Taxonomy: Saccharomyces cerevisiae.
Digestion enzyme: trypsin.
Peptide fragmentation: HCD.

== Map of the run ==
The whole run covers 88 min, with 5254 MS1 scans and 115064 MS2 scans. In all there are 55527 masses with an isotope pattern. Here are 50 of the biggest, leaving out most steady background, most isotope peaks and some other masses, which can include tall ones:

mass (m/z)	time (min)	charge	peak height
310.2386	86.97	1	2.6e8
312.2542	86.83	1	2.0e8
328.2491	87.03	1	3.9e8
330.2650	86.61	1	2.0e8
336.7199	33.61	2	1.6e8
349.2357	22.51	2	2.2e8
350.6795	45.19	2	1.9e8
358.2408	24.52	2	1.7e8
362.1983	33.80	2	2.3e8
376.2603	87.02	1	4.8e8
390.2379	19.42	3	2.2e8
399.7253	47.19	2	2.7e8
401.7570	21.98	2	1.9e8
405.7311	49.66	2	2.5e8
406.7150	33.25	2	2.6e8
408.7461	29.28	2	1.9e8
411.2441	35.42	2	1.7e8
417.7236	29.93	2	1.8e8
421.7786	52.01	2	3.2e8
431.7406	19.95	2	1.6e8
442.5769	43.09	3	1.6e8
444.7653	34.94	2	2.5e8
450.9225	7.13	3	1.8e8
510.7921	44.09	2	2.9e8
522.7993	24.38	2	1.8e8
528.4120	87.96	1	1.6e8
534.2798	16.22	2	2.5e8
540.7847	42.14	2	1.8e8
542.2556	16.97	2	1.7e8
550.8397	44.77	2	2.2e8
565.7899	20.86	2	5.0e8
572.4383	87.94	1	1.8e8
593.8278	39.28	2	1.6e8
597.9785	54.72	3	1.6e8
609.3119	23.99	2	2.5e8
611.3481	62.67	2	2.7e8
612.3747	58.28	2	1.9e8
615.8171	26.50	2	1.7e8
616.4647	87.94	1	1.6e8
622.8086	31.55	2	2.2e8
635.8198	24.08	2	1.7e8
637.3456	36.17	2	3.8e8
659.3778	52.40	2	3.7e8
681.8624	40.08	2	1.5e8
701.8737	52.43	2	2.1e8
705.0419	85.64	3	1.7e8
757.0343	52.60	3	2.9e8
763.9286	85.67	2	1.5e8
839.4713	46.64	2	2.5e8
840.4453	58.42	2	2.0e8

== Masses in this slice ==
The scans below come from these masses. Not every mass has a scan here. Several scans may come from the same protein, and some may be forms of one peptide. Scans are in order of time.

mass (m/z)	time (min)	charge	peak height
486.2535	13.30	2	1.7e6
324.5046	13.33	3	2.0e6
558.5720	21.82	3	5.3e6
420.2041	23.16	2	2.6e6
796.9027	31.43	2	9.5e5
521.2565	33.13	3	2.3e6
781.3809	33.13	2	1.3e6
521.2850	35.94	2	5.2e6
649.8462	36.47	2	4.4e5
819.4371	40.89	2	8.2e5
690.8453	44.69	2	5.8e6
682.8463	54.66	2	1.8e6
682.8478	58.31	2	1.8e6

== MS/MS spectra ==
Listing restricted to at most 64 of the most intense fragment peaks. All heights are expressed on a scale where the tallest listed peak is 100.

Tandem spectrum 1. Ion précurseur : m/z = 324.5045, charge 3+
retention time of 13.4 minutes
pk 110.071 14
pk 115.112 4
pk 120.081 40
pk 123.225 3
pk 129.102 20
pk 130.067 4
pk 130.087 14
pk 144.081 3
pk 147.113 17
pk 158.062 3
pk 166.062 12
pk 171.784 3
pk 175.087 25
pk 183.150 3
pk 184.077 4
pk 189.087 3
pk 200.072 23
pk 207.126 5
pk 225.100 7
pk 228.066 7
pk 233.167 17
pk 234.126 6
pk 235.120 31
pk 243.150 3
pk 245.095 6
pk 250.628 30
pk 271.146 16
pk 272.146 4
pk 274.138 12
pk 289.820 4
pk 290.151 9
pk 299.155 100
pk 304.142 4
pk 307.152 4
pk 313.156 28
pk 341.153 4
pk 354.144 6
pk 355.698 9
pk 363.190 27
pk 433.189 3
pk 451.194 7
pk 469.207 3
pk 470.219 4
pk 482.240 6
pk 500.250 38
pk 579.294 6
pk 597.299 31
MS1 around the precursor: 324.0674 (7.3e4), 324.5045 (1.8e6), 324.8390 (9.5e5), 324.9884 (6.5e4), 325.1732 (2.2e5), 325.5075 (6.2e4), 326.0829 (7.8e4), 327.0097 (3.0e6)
Possible identities:
* NFLPHSEK [99%]
Source protein: Large ribosomal subunit protein uL24m (MRPL40, P36534)
Fragment assignments: 299.155 = y5++, 120.081 = immonium F, 500.250 = y4+, 235.120 = int PH, 597.299 = y5+, 250.628 = y4++, 363.190 = y3+, 129.102 = y1-H2O+, 147.113 = y1+, 130.087 = y1-NH3+, 110.071 = immonium H, 290.151 = y5-H2O++, 355.698 = y6++, 451.194 = int PHSE, 225.100 = int HS, 354.144 = int HSE, 234.126 = a2+, 579.294 = y5-H2O+, 482.240 = y4-H2O+, 245.095 = b2-NH3+, 207.126 = int PH-CO, 130.067 = y2-NH3++

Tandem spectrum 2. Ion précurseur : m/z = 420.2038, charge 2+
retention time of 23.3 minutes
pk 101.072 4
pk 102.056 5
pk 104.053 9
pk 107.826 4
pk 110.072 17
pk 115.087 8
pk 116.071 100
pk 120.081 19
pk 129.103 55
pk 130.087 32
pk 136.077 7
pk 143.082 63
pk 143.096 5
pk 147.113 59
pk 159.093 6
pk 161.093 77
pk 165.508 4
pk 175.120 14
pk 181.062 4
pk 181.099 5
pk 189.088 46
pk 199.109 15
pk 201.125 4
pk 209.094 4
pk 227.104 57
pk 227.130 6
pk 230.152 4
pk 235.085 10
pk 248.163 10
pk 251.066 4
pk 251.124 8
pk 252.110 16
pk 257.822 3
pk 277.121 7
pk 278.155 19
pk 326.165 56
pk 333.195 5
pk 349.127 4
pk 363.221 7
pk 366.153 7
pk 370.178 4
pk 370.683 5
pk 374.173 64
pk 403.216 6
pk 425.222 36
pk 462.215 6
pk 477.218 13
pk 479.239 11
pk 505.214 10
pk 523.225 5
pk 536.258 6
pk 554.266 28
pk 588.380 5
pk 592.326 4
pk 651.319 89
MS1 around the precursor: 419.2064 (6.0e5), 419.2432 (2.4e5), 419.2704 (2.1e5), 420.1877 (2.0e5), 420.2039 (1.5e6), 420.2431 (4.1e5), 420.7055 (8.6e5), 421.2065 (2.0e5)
Possible identities:
* STPEFMK [99%]
Source protein: Large ribosomal subunit protein uL24m (MRPL40, P36534)
Fragment assignments: 651.319 = y5+, 161.093 = a2+, 374.173 = int PEF, 147.113 = y1+, 227.104 = int PE, 326.165 = y5++, 129.103 = y1-H2O+, 189.088 = b2+, 425.222 = y3+, 130.087 = y1-NH3+, 554.266 = y4+, 120.081 = immonium F, 278.155 = y2+, 199.109 = int TP, 505.214 = int PEFM, 104.053 = immonium M, 277.121 = int EF, 536.258 = y4-H2O+, 181.099 = int TP-H2O, 102.056 = immonium E, 209.094 = int PE-H2O

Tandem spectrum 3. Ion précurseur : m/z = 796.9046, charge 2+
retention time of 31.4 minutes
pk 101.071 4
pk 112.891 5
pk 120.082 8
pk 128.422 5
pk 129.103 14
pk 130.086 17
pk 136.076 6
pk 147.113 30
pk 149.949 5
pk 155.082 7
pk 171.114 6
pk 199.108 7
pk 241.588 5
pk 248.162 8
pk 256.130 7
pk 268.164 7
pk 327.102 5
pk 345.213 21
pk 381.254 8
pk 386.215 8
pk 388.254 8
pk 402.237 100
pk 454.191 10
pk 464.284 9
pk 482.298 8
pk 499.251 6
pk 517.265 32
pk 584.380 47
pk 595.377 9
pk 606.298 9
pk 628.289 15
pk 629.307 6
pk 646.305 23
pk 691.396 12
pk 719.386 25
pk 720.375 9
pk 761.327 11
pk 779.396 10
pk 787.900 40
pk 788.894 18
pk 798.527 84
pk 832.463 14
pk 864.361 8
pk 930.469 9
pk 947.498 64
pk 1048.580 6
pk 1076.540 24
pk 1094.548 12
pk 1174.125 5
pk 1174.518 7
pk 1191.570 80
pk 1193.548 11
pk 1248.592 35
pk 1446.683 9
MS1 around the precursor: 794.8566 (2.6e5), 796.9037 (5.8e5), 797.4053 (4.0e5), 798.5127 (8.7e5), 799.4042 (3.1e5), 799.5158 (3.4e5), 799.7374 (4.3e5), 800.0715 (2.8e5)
Possible identities:
* RTNSFILDEN(+0.98)GPTK [99%]
Source protein: Large ribosomal subunit protein uL24m (MRPL40, P36534)
Fragment assignments: 402.237 = y4+, 1191.570 = b10+, 947.498 = b8+, 787.900 = p-H2O++, 1248.592 = b11+, 517.265 = y5+, 147.113 = y1+, 719.386 = b6+, 1076.540 = b9+, 646.305 = y6+, 345.213 = y3+, 130.086 = y1-NH3+, 628.289 = y6-H2O+, 129.103 = y1-H2O+, 832.463 = b7+, 761.327 = y7+, 1446.683 = b13+, 930.469 = b8-NH3+, 606.298 = b5+, 120.082 = immonium F, 248.162 = y2+, 199.108 = int PT, 256.130 = int GPT, 155.082 = int GP, 499.251 = y5-H2O+, 171.114 = int PT-CO

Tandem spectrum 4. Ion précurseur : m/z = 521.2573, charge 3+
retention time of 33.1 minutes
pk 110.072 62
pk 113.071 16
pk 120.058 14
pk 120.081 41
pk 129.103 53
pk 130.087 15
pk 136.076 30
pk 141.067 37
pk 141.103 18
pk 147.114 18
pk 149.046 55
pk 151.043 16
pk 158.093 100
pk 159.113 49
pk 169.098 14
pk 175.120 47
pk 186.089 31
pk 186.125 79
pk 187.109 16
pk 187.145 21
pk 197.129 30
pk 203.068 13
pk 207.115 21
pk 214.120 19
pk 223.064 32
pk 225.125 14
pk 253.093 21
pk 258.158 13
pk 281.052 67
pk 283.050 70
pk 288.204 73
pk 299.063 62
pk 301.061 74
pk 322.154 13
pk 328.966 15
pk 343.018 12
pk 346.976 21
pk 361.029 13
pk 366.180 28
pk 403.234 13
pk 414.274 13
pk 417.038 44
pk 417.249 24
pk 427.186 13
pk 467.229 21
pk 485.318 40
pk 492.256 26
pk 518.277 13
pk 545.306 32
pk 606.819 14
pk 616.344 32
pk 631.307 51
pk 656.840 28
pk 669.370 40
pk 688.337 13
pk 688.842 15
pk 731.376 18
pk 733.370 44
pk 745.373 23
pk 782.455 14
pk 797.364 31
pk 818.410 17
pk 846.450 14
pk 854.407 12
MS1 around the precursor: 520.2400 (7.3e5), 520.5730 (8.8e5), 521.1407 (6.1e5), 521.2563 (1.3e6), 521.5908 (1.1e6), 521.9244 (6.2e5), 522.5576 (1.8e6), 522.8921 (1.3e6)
Possible identities:
* NATLDHITNM(+15.99)IM(+15.99)R [90%]
Source protein: Small ribosomal subunit protein uS7m (RSM7, P47150)
Fragment assignments: 158.093 = a2+, 110.072 = immonium H, 175.120 = y1+, 733.370 = y6-CH4SO+, 186.089 = b2+, 797.364 = y6+, 656.840 = y11-CH4SO++, 688.842 = y11++, 846.450 = y7-CH4SO+, 258.158 = y2-CH4SO+, 518.277 = y4-CH4SO+, 322.154 = y2+

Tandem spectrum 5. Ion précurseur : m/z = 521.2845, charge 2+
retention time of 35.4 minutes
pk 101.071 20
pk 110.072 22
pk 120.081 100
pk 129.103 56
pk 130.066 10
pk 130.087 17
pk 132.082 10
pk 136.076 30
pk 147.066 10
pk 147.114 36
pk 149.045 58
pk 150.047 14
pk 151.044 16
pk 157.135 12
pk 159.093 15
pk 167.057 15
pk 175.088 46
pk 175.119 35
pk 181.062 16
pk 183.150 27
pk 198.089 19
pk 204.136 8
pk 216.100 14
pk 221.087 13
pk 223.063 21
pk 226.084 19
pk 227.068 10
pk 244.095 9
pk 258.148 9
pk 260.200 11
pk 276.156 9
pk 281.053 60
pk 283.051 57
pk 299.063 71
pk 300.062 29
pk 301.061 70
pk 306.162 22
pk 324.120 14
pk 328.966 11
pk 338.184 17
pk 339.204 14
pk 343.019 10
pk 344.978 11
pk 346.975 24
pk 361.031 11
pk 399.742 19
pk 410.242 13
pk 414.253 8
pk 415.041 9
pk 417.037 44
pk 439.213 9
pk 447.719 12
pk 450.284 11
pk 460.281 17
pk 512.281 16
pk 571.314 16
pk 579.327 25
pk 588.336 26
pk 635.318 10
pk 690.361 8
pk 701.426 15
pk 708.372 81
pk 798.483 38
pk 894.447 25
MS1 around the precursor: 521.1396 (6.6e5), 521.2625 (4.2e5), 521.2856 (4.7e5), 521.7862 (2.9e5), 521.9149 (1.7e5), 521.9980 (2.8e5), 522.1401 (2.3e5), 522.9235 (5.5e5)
Possible identities:
* QDPIQALEK [99%]
Source protein: Small ribosomal subunit protein uS7m (RSM7, P47150)
Fragment assignments: 129.103 = y1-H2O+, 798.483 = y7+, 147.114 = y1+, 588.336 = y5+, 101.071 = a1+, 399.742 = y7++, 226.084 = b2-H2O+, 130.087 = y1-NH3+, 460.281 = y4+, 571.314 = y5-NH3+, 512.281 = p-H2O++, 701.426 = y6+, 216.100 = a2+, 339.204 = int PIQ, 324.120 = b3-NH3+, 410.242 = int PIQA, 635.318 = b6-H2O+, 227.068 = b2-NH3+, 276.156 = y2+, 244.095 = b2+, 258.148 = y2-H2O+

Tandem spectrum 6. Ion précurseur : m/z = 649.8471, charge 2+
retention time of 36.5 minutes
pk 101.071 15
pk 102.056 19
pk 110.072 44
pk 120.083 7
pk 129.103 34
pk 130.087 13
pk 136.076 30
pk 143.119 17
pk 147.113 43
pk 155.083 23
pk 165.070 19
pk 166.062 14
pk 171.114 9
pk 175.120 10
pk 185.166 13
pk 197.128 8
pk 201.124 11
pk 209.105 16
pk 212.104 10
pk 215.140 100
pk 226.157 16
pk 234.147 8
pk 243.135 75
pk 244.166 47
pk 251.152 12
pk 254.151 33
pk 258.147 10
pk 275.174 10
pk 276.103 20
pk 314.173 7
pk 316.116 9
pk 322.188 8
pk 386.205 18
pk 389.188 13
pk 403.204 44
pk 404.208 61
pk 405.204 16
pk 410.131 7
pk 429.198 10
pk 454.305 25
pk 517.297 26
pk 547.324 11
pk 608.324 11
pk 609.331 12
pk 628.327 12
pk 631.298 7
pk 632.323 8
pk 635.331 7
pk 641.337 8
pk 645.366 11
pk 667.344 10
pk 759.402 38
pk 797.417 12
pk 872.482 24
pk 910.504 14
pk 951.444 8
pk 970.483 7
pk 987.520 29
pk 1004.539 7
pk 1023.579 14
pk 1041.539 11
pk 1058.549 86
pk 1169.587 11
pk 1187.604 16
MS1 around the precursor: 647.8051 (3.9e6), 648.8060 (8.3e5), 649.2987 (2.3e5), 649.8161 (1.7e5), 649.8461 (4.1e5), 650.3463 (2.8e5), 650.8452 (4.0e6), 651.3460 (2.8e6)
Possible identities:
* M(+15.99)QLLNNDPLPK [99%]
Source protein: Cruciform cutting endonuclease 1, mitochondrial (CCE1, Q03702)
Fragment assignments: 244.166 = y2+, 147.113 = y1+, 129.103 = y1-H2O+, 454.305 = y4+, 276.103 = b2+, 226.157 = y2-H2O+, 101.071 = immonium Q, 910.504 = y8+, 1023.579 = y9+, 389.188 = b3+, 130.087 = y1-NH3+, 797.417 = y7+, 212.104 = b2-CH4SO+, 641.337 = p-NH3++
Looks chimeric with: LEADLNQLEQK [z=2] - 243.135 = b2+, 275.174 = y2+, 314.173 = b3+, 429.198 = b4+, 517.297 = y4+, 759.402 = y6+, 872.482 = y7+, 987.520 = y8+, 1058.549 = y9+

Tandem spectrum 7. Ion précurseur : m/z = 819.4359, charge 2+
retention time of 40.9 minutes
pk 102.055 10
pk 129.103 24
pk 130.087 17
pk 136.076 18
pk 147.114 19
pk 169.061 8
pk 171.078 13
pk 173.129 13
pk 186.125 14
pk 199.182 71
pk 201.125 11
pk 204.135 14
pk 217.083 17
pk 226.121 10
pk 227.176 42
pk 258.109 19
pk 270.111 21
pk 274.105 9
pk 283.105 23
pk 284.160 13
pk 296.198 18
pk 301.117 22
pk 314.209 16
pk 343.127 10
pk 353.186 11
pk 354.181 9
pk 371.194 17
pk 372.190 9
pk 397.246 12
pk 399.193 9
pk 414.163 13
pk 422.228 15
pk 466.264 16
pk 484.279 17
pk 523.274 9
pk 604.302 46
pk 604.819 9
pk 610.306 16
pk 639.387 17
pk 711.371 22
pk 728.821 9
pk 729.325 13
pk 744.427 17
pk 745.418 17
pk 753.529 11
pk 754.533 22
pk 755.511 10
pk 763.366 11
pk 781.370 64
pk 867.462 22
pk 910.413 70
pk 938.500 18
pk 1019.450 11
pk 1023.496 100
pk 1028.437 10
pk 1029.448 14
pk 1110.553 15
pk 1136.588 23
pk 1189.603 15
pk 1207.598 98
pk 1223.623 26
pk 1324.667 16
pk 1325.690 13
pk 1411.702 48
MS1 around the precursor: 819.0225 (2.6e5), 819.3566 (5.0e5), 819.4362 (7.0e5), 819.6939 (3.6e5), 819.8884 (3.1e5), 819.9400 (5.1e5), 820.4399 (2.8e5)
Possible identities:
* ILSTSILEGNSTSSTK [99%]
Source protein: Cruciform cutting endonuclease 1, mitochondrial (CCE1, Q03702)
Fragment assignments: 1023.496 = y10+, 199.182 = a2+, 910.413 = y9+, 781.370 = y8+, 1411.702 = y14+, 227.176 = b2+, 1223.623 = y12+, 129.103 = y1-H2O+, 1136.588 = y11+, 283.105 = int EGN-H2O, 301.117 = int EGN, 147.114 = y1+, 296.198 = b3-H2O+, 130.087 = y1-NH3+, 484.279 = b5-H2O+, 314.209 = b3+, 610.306 = y6+, 1324.667 = y13+, 422.228 = y4+, 173.129 = int LS-CO, 397.246 = b4-H2O+, 201.125 = int LS, 763.366 = y8-H2O+, 102.055 = immonium E, 523.274 = y5+

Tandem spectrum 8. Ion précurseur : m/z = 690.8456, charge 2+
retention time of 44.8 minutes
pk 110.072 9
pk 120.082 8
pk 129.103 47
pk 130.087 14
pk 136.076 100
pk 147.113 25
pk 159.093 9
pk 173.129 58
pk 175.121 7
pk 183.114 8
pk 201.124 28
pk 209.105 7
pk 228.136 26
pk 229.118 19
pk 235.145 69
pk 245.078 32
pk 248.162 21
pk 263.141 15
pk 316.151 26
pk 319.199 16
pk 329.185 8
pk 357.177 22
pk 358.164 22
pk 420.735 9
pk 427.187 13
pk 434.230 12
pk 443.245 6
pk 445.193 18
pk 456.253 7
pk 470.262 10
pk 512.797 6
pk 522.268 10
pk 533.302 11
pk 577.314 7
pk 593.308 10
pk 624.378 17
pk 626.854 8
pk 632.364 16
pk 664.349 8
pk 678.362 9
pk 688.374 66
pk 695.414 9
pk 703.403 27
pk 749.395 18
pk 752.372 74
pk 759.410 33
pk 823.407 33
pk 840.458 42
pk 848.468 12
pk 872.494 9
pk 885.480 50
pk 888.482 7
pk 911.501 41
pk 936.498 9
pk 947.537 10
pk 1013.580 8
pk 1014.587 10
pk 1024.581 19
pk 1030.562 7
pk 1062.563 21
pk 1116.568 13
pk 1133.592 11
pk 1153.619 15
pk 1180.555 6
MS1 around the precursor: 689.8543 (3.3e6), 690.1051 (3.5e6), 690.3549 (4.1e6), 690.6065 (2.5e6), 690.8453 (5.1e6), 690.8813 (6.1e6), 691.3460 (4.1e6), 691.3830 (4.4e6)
Possible identities:
* SLDELAPLM(+15.99)M(+15.99)TK [99%]
Source protein: Small ribosomal subunit protein uS7m (RSM7, P47150)
Fragment assignments: 752.372 = y6+, 688.374 = y6-CH4SO+, 173.129 = a2+, 129.103 = y1-H2O+, 823.407 = y7+, 759.410 = y7-CH4SO+, 201.124 = b2+, 316.151 = b3+, 147.113 = y1+, 358.164 = int LDE, 248.162 = y2+, 445.193 = b4+, 130.087 = y1-NH3+, 427.187 = b4-H2O+, 1116.568 = y10-CH4SO+, 872.494 = y8-CH4SO+, 936.498 = y8+, 183.114 = b2-H2O+, 1180.555 = y10+

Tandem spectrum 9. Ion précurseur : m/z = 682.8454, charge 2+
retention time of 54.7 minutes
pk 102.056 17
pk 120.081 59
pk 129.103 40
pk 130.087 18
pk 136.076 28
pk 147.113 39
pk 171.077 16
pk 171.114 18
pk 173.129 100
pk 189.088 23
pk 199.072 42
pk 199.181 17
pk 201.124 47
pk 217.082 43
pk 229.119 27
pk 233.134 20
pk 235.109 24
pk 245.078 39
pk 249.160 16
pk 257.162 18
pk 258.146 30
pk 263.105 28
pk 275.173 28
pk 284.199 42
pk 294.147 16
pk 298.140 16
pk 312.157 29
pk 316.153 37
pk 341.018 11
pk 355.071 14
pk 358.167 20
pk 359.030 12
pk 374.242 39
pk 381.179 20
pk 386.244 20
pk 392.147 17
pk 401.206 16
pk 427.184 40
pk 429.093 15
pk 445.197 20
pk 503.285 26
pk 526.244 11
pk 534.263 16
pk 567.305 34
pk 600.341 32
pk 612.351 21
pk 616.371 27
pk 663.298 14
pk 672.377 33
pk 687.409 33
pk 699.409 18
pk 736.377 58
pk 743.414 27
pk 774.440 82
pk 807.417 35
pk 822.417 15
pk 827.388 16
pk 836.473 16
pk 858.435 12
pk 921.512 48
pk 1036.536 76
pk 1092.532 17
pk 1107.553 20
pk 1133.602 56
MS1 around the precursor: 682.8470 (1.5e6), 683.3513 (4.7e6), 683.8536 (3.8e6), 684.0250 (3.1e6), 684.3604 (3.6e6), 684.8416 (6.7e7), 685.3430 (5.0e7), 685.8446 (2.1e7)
Relative to scan 8, the neutral mass is about 16.00 Da lighter. Shared peaks include scan 8's b2+, b3+, b4+ and y1+. Moved by the same mass: scan 8's y6+ to 736.377, y7+ to 807.417.
Possible identities:
* SLDELAPLM(+15.99)MTK [55%]
* SLDELAPLMM(+15.99)TK [40%]
Localization is not certain.
Source protein: Small ribosomal subunit protein uS7m (RSM7, P47150)
Fragment assignments (top candidate): 173.129 = a2+, 736.377 = y6+, 201.124 = b2+, 129.103 = y1-H2O+, 427.184 = b4-H2O+, 147.113 = y1+, 316.153 = b3+, 807.417 = y7+, 672.377 = y6-CH4SO+, 743.414 = y7-CH4SO+, 445.197 = b4+, 130.087 = y1-NH3+, 102.056 = immonium E, 298.140 = b3-H2O+, 526.244 = y4+

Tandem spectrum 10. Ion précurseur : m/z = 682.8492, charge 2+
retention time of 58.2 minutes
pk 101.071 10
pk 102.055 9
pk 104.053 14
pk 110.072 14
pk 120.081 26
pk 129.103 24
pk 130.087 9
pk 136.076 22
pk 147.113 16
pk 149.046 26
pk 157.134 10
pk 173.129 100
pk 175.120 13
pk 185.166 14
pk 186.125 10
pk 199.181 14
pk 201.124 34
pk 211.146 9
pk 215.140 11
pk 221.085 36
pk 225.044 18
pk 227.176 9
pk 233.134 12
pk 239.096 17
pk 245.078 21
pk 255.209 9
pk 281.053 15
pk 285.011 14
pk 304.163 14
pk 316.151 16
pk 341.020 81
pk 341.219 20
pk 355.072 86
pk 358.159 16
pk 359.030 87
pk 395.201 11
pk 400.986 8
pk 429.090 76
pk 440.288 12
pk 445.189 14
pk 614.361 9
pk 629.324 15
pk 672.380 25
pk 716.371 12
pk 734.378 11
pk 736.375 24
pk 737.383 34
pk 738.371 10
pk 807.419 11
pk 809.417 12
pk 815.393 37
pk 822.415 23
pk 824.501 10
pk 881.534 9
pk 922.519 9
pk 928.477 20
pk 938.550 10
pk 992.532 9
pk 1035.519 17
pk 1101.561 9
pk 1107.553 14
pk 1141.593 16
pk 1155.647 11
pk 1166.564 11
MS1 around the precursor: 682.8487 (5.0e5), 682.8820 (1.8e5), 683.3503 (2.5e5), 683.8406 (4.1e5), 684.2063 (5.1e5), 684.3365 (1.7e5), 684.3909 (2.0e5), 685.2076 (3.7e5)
Against scan 8, the neutral mass is about 15.99 Da lighter. Recurring here: scan 8's b2+, b3+, b4+ and y1+. Shifted by that mass: scan 8's y6+ to 736.375, y7+ to 807.419.
Possible identities:
* SLDELAPLMM(+15.99)TK [90%]
* SLDELAPLM(+15.99)MTK [10%]
Localization is not certain.
Source protein: Small ribosomal subunit protein uS7m (RSM7, P47150)
Fragment assignments (top candidate): 173.129 = a2+, 201.124 = b2+, 672.380 = y6-CH4SO+, 129.103 = y1-H2O+, 736.375 = y6+, 147.113 = y1+, 316.151 = b3+, 629.324 = b6+, 445.189 = b4+, 104.053 = immonium M, 395.201 = y3+, 807.419 = y7+, 102.055 = immonium E, 130.087 = y1-NH3+

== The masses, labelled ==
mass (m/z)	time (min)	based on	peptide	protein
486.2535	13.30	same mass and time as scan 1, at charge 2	NFLPHSEK	MRPL40
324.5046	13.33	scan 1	NFLPHSEK	MRPL40
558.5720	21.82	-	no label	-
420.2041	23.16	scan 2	STPEFMK	MRPL40
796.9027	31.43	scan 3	RTNSFILDEN(+0.98)GPTK	MRPL40
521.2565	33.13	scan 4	NATLDHITNM(+15.99)IM(+15.99)R	RSM7
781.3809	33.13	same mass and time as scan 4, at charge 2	NATLDHITNM(+15.99)IM(+15.99)R	RSM7
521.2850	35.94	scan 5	QDPIQALEK	RSM7
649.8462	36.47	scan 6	M(+15.99)QLLNNDPLPK	CCE1
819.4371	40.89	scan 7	ILSTSILEGNSTSSTK	CCE1
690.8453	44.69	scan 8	SLDELAPLM(+15.99)M(+15.99)TK	RSM7
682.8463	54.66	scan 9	SLDELAPLM(+15.99)MTK (site uncertain)	RSM7
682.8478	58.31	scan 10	SLDELAPLMM(+15.99)TK (site uncertain)	RSM7

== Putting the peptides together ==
- Scans 1, 2 and 3: 3 peptides of Large ribosomal subunit protein uL24m (MRPL40, P36534). These scans cover residues 25-32, 37-43 and 89-102 of its 297 residues.
- Scans 4, 5, 8, 9 and 10: 3 peptides of Small ribosomal subunit protein uS7m (RSM7, P47150). These scans cover residues 111-123 and 147-167 of its 247 residues.
- Scans 6 and 7: 2 peptides of Cruciform cutting endonuclease 1, mitochondrial (CCE1, Q03702). These scans cover residues 84-94 and 238-253 of its 353 residues.